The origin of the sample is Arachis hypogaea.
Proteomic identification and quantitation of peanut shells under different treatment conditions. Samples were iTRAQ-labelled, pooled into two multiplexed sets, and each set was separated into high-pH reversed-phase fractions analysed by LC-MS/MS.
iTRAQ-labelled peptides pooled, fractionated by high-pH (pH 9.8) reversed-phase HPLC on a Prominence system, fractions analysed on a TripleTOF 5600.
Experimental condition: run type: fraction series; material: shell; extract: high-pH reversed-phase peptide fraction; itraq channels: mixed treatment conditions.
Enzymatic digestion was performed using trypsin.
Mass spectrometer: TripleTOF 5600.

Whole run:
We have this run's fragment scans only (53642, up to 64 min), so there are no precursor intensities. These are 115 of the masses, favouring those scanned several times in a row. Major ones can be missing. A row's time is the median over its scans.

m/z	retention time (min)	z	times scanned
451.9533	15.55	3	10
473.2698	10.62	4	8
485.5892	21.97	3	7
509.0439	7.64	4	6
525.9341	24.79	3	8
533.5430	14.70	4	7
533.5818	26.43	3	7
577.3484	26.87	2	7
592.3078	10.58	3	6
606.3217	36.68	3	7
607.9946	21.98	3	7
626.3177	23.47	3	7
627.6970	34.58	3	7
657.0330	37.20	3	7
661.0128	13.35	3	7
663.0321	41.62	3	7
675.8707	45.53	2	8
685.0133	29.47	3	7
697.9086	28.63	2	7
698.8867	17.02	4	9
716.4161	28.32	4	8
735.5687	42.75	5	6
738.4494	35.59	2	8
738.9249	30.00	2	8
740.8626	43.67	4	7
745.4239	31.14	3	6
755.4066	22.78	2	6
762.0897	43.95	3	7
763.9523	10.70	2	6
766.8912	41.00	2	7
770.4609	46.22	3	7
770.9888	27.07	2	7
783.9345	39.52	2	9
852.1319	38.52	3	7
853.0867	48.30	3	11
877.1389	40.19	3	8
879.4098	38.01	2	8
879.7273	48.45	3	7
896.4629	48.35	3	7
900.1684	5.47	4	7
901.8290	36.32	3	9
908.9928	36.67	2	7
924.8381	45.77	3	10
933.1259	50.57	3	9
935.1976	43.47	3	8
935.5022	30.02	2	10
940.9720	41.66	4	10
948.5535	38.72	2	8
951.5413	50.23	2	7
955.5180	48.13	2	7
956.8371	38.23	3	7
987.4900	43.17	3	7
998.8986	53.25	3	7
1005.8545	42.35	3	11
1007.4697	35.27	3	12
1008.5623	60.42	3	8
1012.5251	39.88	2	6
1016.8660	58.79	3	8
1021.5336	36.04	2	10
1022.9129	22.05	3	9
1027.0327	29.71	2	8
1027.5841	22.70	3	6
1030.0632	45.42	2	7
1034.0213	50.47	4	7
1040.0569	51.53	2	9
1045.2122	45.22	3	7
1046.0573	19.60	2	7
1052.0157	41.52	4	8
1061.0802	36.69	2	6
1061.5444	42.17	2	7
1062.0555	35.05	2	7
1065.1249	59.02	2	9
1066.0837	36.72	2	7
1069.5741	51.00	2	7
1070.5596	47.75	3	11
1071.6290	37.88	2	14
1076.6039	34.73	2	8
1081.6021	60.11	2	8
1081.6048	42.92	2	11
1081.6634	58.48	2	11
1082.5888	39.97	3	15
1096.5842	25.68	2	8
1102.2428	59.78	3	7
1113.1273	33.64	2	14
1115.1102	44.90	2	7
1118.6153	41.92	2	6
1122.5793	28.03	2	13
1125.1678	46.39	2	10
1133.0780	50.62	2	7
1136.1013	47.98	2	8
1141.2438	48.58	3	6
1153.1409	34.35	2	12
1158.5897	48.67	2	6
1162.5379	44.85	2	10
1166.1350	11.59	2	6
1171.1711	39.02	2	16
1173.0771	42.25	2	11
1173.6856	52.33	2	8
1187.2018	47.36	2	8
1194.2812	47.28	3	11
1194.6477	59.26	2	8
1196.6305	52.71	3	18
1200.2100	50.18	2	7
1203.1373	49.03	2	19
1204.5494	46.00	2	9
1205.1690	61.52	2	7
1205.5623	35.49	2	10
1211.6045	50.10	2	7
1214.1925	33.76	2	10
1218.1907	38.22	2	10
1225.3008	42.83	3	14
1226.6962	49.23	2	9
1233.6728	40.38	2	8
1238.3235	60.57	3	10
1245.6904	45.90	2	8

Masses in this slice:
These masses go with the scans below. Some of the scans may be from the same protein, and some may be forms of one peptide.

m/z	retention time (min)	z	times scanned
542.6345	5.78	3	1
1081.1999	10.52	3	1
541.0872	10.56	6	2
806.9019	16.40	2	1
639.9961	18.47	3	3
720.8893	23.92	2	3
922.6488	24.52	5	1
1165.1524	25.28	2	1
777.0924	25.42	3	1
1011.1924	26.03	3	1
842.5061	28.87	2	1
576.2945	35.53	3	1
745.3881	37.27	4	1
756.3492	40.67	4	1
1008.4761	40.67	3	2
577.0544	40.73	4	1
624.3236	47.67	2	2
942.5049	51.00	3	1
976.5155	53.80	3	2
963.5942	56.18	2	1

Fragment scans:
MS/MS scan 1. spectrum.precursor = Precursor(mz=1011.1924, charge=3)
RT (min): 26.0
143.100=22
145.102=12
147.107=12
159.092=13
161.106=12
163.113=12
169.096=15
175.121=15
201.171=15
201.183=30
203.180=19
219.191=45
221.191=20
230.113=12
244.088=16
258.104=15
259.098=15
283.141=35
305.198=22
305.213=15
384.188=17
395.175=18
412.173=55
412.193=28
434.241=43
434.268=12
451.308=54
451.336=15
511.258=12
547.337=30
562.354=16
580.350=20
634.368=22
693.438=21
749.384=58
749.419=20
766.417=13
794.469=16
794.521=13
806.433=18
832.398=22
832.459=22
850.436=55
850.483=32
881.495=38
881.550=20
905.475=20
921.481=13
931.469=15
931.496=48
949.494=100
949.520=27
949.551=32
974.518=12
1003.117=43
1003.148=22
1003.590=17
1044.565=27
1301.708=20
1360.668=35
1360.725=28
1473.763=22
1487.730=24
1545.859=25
ID: (+304.21)-EISDTVPANEIAGEQEYSTLEK(+304.21)
Certainty: firm
Other contenders: -
From: NADP-dependent oxidoreductase domain-containing protein (Ahy_B09g100165, A0A444XW20)
Interpreted peaks: 451.31 y1 | 580.35 y2 | 693.44 y3 | 1044.57 y6 | 1301.71 y8 | 1487.73 y10 | 547.34 b2 | 634.37 b3 | 749.38 b4 | 850.44 b5 | 949.52 b6 | 1360.67 b10 | 1473.76 b11 | 562.35 y2-H2O | 931.50 b6-H2O | 258.10 int. AGE

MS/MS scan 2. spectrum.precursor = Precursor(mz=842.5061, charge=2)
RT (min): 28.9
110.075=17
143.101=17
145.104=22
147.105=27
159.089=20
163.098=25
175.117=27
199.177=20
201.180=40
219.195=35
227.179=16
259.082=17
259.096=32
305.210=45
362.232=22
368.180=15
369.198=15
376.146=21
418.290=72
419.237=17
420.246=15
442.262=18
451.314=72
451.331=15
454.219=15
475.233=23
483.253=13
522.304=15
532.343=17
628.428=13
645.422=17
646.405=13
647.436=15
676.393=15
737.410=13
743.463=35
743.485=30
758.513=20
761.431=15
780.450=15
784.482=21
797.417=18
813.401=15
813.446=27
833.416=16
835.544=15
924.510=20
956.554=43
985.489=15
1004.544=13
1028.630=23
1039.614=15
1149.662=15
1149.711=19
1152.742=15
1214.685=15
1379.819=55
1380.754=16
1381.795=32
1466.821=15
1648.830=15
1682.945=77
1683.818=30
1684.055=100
ID: (+304.21)-GGLIILPAGIYHR
Certainty: good
Other contenders: -
From: Acireductone dioxygenase (Ahy_B09g100162, A0A444XVW9)
Interpreted peaks: 175.12 y1 | 475.23 y3 | 813.45 y7 | 1039.61 y9 | 362.23 b1 | 532.34 b3 | 645.42 b4 | 758.51 b5

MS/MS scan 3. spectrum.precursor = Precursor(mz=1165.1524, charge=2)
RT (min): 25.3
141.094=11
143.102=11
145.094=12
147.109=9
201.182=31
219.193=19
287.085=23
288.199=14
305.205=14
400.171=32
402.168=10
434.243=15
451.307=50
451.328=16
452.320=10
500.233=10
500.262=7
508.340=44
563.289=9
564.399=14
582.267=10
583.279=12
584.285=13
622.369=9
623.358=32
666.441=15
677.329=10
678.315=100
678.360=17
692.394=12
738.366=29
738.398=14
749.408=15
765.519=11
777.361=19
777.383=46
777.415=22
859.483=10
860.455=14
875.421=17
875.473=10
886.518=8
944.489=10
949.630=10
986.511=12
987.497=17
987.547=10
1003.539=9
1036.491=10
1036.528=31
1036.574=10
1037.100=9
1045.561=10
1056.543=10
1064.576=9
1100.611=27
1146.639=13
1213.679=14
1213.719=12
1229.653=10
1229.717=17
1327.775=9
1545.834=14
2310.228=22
ID: (+304.21)-EEDVPLIIIQHN(+0.98)DGK(+304.21)
Certainty: tentative
Other contenders: (+304.21)-EEDVPLIIIQHNDGK(+304.21) via the M+1 peak - speculative; (+304.21)-EEDVPLIIIQ(+0.98)HNDGK(+304.21) - speculative
From: Protein disulfide-isomerase (Ahy_A07g033739, A0A445C9Y8)
Interpreted peaks (best match): 451.31 y1 | 508.34 y2 | 623.36 y3 | 738.40 y4 | 1229.65 y8 | 434.24 b1 | 563.29 b2 | 678.32 b3 | 777.38 b4 | 1100.61 b7 | 1213.68 b8 | 875.47 y13-NH3++

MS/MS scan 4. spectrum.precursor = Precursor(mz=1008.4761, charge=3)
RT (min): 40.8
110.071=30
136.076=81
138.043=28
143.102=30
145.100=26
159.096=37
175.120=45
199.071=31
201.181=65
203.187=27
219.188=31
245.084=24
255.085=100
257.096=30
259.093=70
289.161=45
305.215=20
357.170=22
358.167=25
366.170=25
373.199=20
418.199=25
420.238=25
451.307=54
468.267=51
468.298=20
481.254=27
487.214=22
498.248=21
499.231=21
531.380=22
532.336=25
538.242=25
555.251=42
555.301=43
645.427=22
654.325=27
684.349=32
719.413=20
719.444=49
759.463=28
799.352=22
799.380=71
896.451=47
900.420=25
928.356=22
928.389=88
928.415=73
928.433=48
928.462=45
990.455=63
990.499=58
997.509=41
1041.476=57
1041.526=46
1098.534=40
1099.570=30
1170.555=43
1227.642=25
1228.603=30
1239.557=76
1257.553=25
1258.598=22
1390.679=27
ID: (+304.21)-YSEDEIESVYNYETTELVHENR
Certainty: firm
Other contenders: -
From: a variant or close relative of inositol-3-phosphate synthase (Ahy_A03g011898, A0A444ZX63)
Interpreted peaks: 175.12 y1 | 289.16 y2 | 418.20 y3 | 654.33 y5 | 896.45 y7 | 997.51 y8 | 1098.53 y9 | 1390.68 y11 | 468.27 b1 | 555.30 b2 | 684.35 b3 | 799.38 b4 | 928.42 b5 | 1170.56 b7 | 538.24 y4-NH3 | 1239.56 b8-H2O | 900.42 a5 | 110.07 immonium H | 136.08 immonium Y

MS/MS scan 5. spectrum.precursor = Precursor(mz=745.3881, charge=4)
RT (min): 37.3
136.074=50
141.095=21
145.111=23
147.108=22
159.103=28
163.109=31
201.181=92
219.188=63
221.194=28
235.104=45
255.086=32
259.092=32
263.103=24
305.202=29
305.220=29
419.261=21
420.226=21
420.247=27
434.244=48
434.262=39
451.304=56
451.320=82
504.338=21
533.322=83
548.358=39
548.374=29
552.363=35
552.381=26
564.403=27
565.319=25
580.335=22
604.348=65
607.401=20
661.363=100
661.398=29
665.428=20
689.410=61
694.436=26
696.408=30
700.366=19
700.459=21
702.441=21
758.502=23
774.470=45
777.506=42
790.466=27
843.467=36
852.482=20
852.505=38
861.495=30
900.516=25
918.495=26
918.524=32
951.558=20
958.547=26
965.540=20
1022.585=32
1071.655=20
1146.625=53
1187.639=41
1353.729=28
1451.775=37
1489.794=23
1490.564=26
ID: (+304.21)-EVAGLSGLDFAYVDNTAVYHTK(+304.21)
Certainty: firm
Other contenders: -
From: Vacuolar membrane protease (Ahy_B09g099045, A0A444XSU3)
Interpreted peaks: 451.32 y1 | 552.36 y2 | 852.48 y4 | 951.56 y5 | 1022.59 y6 | 1451.78 y10 | 434.26 b1 | 533.32 b2 | 774.47 b5 | 861.50 b6 | 918.52 b7 | 1146.63 b9 | 900.52 b7-H2O | 1489.79 precursor++ | 136.07 immonium Y

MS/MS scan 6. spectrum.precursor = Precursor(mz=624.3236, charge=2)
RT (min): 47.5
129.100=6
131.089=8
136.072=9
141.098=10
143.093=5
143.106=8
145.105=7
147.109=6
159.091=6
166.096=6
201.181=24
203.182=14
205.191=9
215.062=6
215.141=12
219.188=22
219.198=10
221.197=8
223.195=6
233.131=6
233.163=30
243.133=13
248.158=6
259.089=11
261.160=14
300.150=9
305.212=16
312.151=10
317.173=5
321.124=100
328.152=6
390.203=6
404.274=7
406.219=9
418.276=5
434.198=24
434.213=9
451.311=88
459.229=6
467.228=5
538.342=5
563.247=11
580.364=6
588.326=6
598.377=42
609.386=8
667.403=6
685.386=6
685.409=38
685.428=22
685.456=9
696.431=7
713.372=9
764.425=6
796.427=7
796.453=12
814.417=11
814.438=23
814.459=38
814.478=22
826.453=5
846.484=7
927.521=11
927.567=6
ID: (+42.01)-MFIESFK(+304.21)
Certainty: firm
Other contenders: -
From: inositol-3-phosphate synthase (Ahy_A03g011898, A0A444ZX63)
Interpreted peaks: 451.31 y1 | 598.38 y2 | 685.43 y3 | 814.46 y4 | 927.52 y5 | 321.12 b2 | 434.21 b3 | 563.25 b4 | 667.40 y3-H2O | 796.45 y4-H2O | 406.22 a3 | 305.21 tag ion

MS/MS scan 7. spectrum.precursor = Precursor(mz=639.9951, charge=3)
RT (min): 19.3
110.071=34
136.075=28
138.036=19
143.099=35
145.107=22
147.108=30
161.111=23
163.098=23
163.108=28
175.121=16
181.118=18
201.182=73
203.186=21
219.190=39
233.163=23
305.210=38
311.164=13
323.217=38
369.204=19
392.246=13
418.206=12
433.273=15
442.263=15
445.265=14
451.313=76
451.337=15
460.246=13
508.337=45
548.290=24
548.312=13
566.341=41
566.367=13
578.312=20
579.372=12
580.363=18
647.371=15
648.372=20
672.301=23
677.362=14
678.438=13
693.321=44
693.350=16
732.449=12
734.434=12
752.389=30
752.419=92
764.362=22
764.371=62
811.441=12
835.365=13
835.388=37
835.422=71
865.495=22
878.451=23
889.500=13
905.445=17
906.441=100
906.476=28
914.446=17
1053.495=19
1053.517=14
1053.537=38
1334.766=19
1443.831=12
ID: (+304.21)-SADDAAAFIGEN(+0.98)K(+304.21)
Certainty: firm
Other contenders: -
From: Protein disulfide-isomerase (Ahy_A07g033739, A0A445C9Y8)
Interpreted peaks: 451.31 y1 | 566.34 y2 | 752.42 y4 | 865.50 y5 | 392.25 b1 | 578.31 b3 | 764.37 b5 | 835.42 b6 | 906.44 b7 | 1053.52 b8 | 445.27 b2-H2O | 878.45 a7

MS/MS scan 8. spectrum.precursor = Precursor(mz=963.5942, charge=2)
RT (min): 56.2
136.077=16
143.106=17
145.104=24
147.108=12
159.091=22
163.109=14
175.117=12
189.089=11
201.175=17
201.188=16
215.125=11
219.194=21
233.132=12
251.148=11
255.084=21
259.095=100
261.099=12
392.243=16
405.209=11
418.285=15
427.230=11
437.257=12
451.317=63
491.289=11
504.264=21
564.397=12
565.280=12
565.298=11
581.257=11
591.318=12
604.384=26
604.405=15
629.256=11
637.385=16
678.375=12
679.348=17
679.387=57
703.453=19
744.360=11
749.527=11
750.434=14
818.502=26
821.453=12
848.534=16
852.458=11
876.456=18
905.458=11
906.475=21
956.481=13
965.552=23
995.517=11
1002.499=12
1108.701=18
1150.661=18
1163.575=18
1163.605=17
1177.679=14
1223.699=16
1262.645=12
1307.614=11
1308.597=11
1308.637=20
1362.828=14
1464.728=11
ID: (+304.21)-SVLVDFLVGAGIK(+304.21)
Certainty: firm
Other contenders: -
From: inositol-3-phosphate synthase (Ahy_A03g011898, A0A444ZX63)
Interpreted peaks: 451.32 y1 | 564.40 y2 | 848.53 y6 | 1108.70 y8 | 392.24 b1 | 604.41 b3 | 703.45 b4 | 818.50 b5 | 965.55 b6

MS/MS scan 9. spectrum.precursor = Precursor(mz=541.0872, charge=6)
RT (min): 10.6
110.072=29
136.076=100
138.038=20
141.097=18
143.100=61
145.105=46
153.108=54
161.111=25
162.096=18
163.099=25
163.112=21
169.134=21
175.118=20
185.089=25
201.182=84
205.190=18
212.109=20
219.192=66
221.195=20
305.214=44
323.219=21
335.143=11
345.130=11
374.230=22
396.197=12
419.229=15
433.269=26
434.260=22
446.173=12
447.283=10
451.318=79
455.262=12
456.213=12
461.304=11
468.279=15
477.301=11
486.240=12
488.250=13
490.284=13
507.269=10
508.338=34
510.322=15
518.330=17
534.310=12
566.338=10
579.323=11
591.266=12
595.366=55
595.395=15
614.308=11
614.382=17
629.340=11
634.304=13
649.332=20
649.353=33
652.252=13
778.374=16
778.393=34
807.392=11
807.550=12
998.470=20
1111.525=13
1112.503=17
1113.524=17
ID: (+304.21)-QTDEYGNPVQQGGGTTGYGTTTESGK(+304.21)
Certainty: good
Other contenders: -
From: Dehydrin (Ahy_A05g023052, A0A445D2R2)
Interpreted peaks: 451.32 y1 | 508.34 y2 | 595.37 y3 | 433.27 b1 | 534.31 b2 | 649.35 b3 | 778.39 b4 | 998.47 b6 | 1112.50 b7 | 136.08 immonium Y

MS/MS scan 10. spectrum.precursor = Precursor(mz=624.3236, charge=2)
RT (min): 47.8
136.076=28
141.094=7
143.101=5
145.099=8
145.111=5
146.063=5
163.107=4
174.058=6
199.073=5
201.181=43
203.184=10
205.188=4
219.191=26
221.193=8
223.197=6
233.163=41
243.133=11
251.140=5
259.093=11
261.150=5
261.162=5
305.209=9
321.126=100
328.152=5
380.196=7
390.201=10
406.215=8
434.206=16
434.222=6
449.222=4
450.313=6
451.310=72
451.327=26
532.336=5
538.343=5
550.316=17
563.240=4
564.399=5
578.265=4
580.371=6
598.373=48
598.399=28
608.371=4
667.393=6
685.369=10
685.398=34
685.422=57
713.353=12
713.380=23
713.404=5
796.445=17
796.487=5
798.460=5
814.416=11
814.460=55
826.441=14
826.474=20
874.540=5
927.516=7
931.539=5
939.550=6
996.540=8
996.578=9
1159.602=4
Same precursor as scan 6 and at about the same time. Shared peaks include that scan's b2, b3, y1, y3 and y4.
ID: (+42.01)-MFIESFK(+304.21)
Certainty: firm
Other contenders: -
From: inositol-3-phosphate synthase (Ahy_A03g011898, A0A444ZX63)
Interpreted peaks: 451.31 y1 | 685.42 y3 | 814.46 y4 | 174.06 b1 | 321.13 b2 | 434.21 b3 | 580.37 y2-H2O | 796.45 y4-H2O | 146.06 a1 | 406.22 a3 | 390.20 int. FIE

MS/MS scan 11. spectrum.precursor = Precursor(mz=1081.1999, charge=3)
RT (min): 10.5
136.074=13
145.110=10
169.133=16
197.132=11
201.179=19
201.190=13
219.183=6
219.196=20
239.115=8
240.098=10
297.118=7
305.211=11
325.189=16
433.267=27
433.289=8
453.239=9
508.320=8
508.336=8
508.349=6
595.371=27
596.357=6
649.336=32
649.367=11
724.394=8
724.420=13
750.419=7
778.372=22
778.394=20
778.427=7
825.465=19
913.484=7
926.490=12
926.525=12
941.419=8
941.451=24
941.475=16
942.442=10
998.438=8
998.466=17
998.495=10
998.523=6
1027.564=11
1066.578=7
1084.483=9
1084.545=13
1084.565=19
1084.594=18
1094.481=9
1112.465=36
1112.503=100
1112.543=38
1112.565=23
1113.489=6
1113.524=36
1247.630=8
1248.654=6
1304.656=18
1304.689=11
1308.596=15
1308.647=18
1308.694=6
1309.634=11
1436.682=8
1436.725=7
The same neutral mass as scan 9, at another charge and at about the same time. Recurring here: scan 9's b1, b4, b6, b7, y2 and y3.
ID: (+304.21)-QTDEYGNPVQQGGGTTGYGTTTESGK(+304.21)
Certainty: firm
Other contenders: -
From: Dehydrin (Ahy_A05g023052, A0A445D2R2)
Interpreted peaks: 508.34 y2 | 595.37 y3 | 724.42 y4 | 825.47 y5 | 926.53 y6 | 1027.56 y7 | 1084.57 y8 | 1247.63 y9 | 1304.66 y10 | 433.27 b1 | 649.34 b3 | 778.39 b4 | 941.45 b5 | 998.47 b6 | 1112.50 b7 | 1308.65 b9 | 1436.68 b10 | 1066.58 y8-H2O | 1113.52 y20-H2O++ | 1094.48 b7-H2O | 453.24 int. PVQQ | 136.07 immonium Y | 305.21 tag ion

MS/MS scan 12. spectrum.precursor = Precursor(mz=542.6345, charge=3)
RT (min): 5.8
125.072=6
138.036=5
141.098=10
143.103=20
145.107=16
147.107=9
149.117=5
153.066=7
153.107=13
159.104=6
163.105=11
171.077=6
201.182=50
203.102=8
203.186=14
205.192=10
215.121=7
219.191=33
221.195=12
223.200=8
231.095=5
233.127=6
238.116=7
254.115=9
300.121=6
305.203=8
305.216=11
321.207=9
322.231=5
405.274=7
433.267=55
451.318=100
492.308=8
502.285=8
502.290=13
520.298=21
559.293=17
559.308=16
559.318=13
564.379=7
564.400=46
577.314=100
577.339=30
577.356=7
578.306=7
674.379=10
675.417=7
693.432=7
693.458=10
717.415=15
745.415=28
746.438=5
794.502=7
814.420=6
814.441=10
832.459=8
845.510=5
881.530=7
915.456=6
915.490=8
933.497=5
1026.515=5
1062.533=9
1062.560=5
ID: (+304.21)-QSGPASTEIK(+304.21)
Certainty: firm
Other contenders: -
From: Protein disulfide-isomerase (Ahy_A07g033739, A0A445C9Y8)
Interpreted peaks: 451.32 y1 | 564.40 y2 | 693.43 y3 | 794.50 y4 | 881.53 y5 | 433.27 b1 | 520.30 b2 | 577.31 b3 | 674.38 b4 | 745.42 b5 | 832.46 b6 | 933.50 b7 | 1062.53 b8 | 502.29 b2-H2O | 559.32 b3-H2O | 814.44 b6-H2O | 915.49 b7-H2O | 405.27 a1 | 492.31 a2 | 717.42 a5 | 203.10 int. TE-CO | 231.10 int. TE

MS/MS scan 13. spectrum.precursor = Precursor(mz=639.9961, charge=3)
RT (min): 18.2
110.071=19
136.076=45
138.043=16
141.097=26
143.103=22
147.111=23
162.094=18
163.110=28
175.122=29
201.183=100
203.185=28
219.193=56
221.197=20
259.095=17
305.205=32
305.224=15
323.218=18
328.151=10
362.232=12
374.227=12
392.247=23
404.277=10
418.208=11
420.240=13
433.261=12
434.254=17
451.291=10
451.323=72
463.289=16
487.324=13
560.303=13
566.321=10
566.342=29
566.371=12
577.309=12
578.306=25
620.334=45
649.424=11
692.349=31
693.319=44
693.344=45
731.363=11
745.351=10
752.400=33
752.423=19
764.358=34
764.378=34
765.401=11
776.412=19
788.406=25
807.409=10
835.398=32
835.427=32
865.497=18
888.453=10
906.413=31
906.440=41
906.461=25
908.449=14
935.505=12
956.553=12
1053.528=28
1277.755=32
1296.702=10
Same precursor as scan 7. Shared peaks include scan 7's b1, b3, b5, b7, b8, y1, y2 and y5.
ID: (+304.21)-SADDAAAFIGEN(+0.98)K(+304.21)
Certainty: firm
Other contenders: -
From: Protein disulfide-isomerase (Ahy_A07g033739, A0A445C9Y8)
Interpreted peaks: 451.32 y1 | 566.34 y2 | 752.40 y4 | 865.50 y5 | 392.25 b1 | 463.29 b2 | 578.31 b3 | 693.34 b4 | 764.38 b5 | 835.40 b6 | 906.44 b7 | 1053.53 b8 | 560.30 b3-H2O | 888.45 b7-H2O

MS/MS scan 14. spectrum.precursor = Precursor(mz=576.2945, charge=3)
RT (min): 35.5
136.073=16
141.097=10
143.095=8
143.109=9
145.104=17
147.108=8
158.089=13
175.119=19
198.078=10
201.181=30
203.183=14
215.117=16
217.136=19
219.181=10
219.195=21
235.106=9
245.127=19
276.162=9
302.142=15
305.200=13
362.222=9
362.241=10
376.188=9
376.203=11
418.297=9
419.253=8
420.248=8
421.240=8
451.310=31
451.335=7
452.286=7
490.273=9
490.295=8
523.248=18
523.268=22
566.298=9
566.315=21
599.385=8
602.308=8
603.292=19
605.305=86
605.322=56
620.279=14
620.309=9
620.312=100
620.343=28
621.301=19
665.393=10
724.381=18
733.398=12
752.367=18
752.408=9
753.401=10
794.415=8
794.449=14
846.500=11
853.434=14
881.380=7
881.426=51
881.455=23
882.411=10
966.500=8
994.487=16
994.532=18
ID: (+304.21)-GQDFELIPFGSGR
Certainty: firm
Other contenders: -
From: Cytochrome P450 (Ahy_A02g006412, A0A445EA51)
Interpreted peaks: 175.12 y1 | 376.19 y4 | 523.27 y5 | 620.31 y6 | 733.40 y7 | 362.24 b1 | 490.30 b2 | 605.32 b3 | 881.43 b5 | 994.53 b6 | 215.12 y2-NH3 | 302.14 y3-NH3 | 602.31 y6-H2O | 603.29 y6-NH3 | 853.43 a5

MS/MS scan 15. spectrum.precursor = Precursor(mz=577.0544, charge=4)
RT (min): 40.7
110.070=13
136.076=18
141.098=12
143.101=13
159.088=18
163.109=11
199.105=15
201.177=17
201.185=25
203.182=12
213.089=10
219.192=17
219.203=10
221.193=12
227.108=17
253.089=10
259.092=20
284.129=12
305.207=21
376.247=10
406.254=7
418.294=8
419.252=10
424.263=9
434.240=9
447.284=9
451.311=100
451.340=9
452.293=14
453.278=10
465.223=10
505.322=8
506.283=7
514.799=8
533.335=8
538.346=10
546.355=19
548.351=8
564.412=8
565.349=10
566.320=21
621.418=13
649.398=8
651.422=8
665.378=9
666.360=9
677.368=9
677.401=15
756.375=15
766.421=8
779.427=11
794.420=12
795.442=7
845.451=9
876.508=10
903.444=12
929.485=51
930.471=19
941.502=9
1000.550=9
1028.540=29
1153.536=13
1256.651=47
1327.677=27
ID: (+304.21)-AAVMHDVLDAMPEGIK(+304.21)
Certainty: firm
Other contenders: -
From: MPN domain-containing protein (Ahy_A07g037399, A0A445CIN5)
Interpreted peaks: 451.31 y1 | 564.41 y2 | 621.42 y3 | 424.26 y5++ | 376.25 b1 | 447.28 b2 | 546.36 b3 | 677.40 b4 | 929.49 b6 | 1028.54 b7 | 1256.65 b9 | 1327.68 b10 | 649.40 a4 | 1000.55 a7 | 110.07 immonium H

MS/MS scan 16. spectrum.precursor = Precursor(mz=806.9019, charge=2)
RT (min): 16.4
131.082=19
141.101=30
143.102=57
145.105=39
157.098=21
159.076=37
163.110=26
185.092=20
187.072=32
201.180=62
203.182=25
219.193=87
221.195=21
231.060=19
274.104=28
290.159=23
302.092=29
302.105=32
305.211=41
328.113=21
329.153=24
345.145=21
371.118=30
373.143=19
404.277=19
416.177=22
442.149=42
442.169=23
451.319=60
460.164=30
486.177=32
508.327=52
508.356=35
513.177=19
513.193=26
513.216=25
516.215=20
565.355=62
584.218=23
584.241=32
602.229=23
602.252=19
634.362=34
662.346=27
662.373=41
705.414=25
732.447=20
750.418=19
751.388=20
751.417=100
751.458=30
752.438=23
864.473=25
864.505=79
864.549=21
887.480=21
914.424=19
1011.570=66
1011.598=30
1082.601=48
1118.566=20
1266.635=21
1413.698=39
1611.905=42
ID: SADDAAAFIGENK(+304.21)
Certainty: firm
Other contenders: -
From: Protein disulfide-isomerase (Ahy_A07g033739, A0A445C9Y8)
Interpreted peaks: 451.32 y1 | 565.36 y2 | 751.42 y4 | 864.51 y5 | 1011.57 y6 | 1082.60 y7 | 159.08 b2 | 274.10 b3 | 460.16 b5 | 602.25 b7 | 371.12 b4-H2O | 442.15 b5-H2O | 513.19 b6-H2O | 584.24 b7-H2O | 131.08 a2 | 305.21 tag ion

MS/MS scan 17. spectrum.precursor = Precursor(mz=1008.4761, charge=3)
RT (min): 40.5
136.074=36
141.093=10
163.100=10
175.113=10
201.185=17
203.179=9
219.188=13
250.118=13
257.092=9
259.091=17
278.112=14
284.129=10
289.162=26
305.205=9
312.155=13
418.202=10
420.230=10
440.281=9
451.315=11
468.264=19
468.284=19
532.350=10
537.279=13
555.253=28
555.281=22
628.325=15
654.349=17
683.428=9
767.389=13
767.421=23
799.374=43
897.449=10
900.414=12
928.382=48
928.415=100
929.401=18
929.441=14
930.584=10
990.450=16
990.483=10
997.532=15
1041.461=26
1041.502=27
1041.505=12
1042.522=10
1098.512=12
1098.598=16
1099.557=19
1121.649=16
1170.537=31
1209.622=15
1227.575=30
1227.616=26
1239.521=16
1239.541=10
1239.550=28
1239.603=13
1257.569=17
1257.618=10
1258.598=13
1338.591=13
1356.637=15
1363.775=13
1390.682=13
Same precursor as scan 4 and at about the same time. The peaks in common include that scan's b4, b5, b7, y2, y3 and y11.
ID: (+304.21)-YSEDEIESVYNYETTELVHENR
Certainty: firm
Other contenders: -
From: a variant or close relative of inositol-3-phosphate synthase (Ahy_A03g011898, A0A444ZX63)
Interpreted peaks: 289.16 y2 | 418.20 y3 | 555.25 y4 | 767.42 y6 | 1227.62 y10 | 1390.68 y11 | 468.28 b1 | 799.37 b4 | 928.42 b5 | 1041.51 b6 | 1170.54 b7 | 1257.57 b8 | 1356.64 b9 | 1239.55 b8-H2O | 440.28 a1 | 136.07 immonium Y

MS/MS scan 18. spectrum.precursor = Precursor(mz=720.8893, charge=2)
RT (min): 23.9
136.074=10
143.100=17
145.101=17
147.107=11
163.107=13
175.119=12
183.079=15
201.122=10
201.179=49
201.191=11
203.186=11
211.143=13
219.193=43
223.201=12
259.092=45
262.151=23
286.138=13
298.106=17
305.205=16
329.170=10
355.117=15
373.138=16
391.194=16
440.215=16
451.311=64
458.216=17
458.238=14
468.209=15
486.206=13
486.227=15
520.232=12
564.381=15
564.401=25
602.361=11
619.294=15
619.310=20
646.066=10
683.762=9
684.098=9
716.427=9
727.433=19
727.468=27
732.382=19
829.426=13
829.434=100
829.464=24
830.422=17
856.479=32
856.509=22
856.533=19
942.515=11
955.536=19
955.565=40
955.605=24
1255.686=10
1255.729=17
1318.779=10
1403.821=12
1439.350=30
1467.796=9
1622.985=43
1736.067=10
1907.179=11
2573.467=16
ID: EADGIVEYLK(+304.21)
Certainty: firm
Other contenders: -
From: Protein disulfide-isomerase (Ahy_A07g033739, A0A445C9Y8)
Interpreted peaks: 451.31 y1 | 564.40 y2 | 727.47 y3 | 856.51 y4 | 955.57 y5 | 373.14 b4 | 486.23 b5 | 183.08 b2-H2O | 298.11 b3-H2O | 468.21 b5-H2O | 286.14 int. DGI | 136.07 immonium Y

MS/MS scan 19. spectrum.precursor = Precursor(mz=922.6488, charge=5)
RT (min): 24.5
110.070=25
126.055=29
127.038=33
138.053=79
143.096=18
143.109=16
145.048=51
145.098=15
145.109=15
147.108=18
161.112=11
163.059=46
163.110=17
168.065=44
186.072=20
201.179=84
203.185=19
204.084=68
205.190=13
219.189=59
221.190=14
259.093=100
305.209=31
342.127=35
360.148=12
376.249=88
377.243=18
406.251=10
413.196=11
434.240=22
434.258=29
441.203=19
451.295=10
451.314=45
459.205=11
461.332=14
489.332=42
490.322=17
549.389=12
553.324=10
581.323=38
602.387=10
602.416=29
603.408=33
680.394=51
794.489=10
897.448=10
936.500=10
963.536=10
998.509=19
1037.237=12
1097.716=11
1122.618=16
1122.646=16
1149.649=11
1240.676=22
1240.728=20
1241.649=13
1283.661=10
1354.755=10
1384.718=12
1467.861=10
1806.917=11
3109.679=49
ID: no peptide assigned

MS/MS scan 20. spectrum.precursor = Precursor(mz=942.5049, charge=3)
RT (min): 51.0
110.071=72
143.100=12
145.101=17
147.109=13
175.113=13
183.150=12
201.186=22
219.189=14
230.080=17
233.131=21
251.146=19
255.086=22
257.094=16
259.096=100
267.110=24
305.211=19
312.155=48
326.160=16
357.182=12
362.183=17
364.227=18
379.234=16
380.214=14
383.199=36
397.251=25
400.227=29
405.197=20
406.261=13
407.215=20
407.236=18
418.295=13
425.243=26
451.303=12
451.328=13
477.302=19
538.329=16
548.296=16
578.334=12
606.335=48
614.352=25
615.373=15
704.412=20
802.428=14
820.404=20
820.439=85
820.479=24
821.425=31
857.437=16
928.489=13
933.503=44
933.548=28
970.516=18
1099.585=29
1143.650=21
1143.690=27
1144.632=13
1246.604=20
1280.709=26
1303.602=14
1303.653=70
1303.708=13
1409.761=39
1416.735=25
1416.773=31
ID: (+304.21)-TAEVDLPLHEIGFELQDLTPQR
Certainty: firm
Other contenders: -
From: Thioesterase domain-containing protein (Ahy_B04g073243, A0A444ZQ12)
Interpreted peaks: 400.23 y3 | 251.15 y4++ | 614.35 y5 | 857.44 y7 | 970.52 y8 | 1099.59 y9 | 1303.65 y11 | 1416.74 y12 | 406.26 b1 | 477.30 b2 | 606.34 b3 | 820.44 b5 | 933.50 b6 | 1143.65 b8 | 1280.71 b9 | 1409.76 b10 | 928.49 b14++ | 383.20 y3-NH3 | 802.43 b5-H2O | 578.33 a3 | 110.07 immonium H | 305.21 tag ion

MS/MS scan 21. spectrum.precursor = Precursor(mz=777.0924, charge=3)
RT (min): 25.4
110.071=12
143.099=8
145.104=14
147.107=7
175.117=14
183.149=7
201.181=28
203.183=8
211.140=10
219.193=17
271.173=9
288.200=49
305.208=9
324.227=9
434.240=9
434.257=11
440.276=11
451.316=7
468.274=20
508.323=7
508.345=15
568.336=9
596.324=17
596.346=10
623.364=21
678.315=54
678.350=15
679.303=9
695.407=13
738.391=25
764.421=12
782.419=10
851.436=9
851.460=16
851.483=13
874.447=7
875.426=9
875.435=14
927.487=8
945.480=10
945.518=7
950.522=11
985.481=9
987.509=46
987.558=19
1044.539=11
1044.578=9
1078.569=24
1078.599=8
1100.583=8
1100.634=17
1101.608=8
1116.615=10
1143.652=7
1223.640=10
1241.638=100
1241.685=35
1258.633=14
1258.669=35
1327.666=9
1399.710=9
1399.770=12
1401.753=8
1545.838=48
ID: (+304.21)-EEDVPLIIIQHN(+0.98)DGK(+304.21)
Certainty: good
Other contenders: -
From: Protein disulfide-isomerase (Ahy_A07g033739, A0A445C9Y8)
Interpreted peaks: 451.32 y1 | 508.35 y2 | 623.36 y3 | 738.39 y4 | 875.44 y5 | 1116.62 y7 | 434.26 b1 | 678.32 b3 | 874.45 b5 | 1100.63 b7 | 985.48 y6-H2O | 110.07 immonium H

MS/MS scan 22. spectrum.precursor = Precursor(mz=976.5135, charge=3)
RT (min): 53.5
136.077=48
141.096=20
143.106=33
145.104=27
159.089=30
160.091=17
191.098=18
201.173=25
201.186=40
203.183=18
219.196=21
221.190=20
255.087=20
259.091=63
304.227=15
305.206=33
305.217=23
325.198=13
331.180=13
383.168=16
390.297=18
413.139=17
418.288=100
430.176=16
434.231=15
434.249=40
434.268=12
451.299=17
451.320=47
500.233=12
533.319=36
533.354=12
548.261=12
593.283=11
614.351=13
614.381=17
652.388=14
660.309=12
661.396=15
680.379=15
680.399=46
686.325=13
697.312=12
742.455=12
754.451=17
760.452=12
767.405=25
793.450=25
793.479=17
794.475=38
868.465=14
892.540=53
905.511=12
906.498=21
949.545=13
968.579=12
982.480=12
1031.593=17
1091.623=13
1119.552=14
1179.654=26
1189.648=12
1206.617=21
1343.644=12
ID: (+304.21)-EVFLVGTEWDQLDSVYQYK(+304.21)
Certainty: firm
Other contenders: -
From: Protein HEAT INTOLERANT 4-like (Ahy_B08g092213, A0A444Y3A6)
Interpreted peaks: 451.32 y1 | 614.38 y2 | 742.46 y3 | 905.51 y4 | 1091.62 y6 | 1206.62 y7 | 434.25 b1 | 533.32 b2 | 680.40 b3 | 793.48 b4 | 892.54 b5 | 1179.65 b8 | 652.39 a3 | 136.08 immonium Y | 159.09 immonium W

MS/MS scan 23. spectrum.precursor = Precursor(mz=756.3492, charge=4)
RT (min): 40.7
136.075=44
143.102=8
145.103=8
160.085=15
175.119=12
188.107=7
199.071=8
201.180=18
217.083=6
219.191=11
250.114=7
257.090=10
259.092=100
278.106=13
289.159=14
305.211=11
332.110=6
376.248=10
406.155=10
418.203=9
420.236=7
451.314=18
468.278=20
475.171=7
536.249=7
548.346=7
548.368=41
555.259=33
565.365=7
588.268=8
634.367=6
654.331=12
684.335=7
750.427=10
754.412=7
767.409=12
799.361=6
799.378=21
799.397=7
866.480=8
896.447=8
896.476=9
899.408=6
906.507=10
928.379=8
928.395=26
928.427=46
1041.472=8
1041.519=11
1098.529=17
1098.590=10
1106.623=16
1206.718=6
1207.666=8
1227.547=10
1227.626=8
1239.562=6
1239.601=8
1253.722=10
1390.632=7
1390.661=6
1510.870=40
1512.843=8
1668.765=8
ID: (+304.21)-YSEDEIQSVYNYETTELVHENR
Certainty: firm
Other contenders: -
From: a variant or close relative of inositol-3-phosphate synthase (Ahy_A03g011898, A0A444ZX63)
Interpreted peaks: 175.12 y1 | 289.16 y2 | 418.20 y3 | 555.26 y4 | 654.33 y5 | 767.41 y6 | 896.45 y7 | 1390.66 y11 | 468.28 b1 | 799.38 b4 | 928.43 b5 | 1041.52 b6 | 1239.56 b8-NH3 | 332.11 int. SED | 136.08 immonium Y | 305.21 tag ion

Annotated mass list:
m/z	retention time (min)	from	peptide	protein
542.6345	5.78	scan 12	(+304.21)-QSGPASTEIK(+304.21)	Protein disulfide-isomerase (A0A445C9Y8)
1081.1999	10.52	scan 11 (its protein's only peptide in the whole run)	(+304.21)-QTDEYGNPVQQGGGTTGYGTTTESGK(+304.21)	Dehydrin (A0A445D2R2) (rests on one peptide)
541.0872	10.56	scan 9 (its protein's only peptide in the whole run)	(+304.21)-QTDEYGNPVQQGGGTTGYGTTTESGK(+304.21)	Dehydrin (A0A445D2R2) (rests on one peptide)
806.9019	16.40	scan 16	SADDAAAFIGENK(+304.21)	Protein disulfide-isomerase (A0A445C9Y8)
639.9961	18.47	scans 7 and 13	(+304.21)-SADDAAAFIGEN(+0.98)K(+304.21)	Protein disulfide-isomerase (A0A445C9Y8)
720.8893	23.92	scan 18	EADGIVEYLK(+304.21)	Protein disulfide-isomerase (A0A445C9Y8)
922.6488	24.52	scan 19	unlabelled	-
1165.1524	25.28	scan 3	(+304.21)-EEDVPLIIIQHN(+0.98)DGK(+304.21) (uncertain)	Protein disulfide-isomerase (A0A445C9Y8)
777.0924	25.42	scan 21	(+304.21)-EEDVPLIIIQHN(+0.98)DGK(+304.21)	Protein disulfide-isomerase (A0A445C9Y8)
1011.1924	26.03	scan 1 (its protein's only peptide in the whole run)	(+304.21)-EISDTVPANEIAGEQEYSTLEK(+304.21)	NADP-dependent oxidoreductase domain-containing protein (A0A444XW20) (rests on one peptide)
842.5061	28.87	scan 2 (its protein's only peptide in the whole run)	(+304.21)-GGLIILPAGIYHR	Acireductone dioxygenase (A0A444XVW9) (rests on one peptide)
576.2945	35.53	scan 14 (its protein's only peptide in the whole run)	(+304.21)-GQDFELIPFGSGR	Cytochrome P450 (A0A445EA51) (rests on one peptide)
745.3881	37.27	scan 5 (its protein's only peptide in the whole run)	(+304.21)-EVAGLSGLDFAYVDNTAVYHTK(+304.21)	Vacuolar membrane protease (A0A444XSU3) (rests on one peptide)
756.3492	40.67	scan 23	(+304.21)-YSEDEIQSVYNYETTELVHENR	a variant or close relative of inositol-3-phosphate synthase (A0A444ZX63)
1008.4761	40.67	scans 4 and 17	(+304.21)-YSEDEIESVYNYETTELVHENR	a variant or close relative of inositol-3-phosphate synthase (A0A444ZX63)
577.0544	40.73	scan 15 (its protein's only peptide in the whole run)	(+304.21)-AAVMHDVLDAMPEGIK(+304.21)	MPN domain-containing protein (A0A445CIN5) (rests on one peptide)
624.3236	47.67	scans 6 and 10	(+42.01)-MFIESFK(+304.21)	inositol-3-phosphate synthase (A0A444ZX63)
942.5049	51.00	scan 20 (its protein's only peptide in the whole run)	(+304.21)-TAEVDLPLHEIGFELQDLTPQR	Thioesterase domain-containing protein (A0A444ZQ12) (rests on one peptide)
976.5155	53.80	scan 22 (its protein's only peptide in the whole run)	(+304.21)-EVFLVGTEWDQLDSVYQYK(+304.21)	Protein HEAT INTOLERANT 4-like (A0A444Y3A6) (rests on one peptide)
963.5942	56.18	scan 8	(+304.21)-SVLVDFLVGAGIK(+304.21)	inositol-3-phosphate synthase (A0A444ZX63)

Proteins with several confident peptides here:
- Scans 3, 7, 12, 13, 16, 18 and 21: 4 peptides of Protein disulfide-isomerase (Ahy_A07g033739, A0A445C9Y8). These scans cover residues 132-141, 143-165 and 325-339 of its 509 residues.
- Scans 4, 6, 8, 10, 17 and 23: 4 peptides of inositol-3-phosphate synthase (Ahy_A03g011898, A0A444ZX63) or of its close relatives.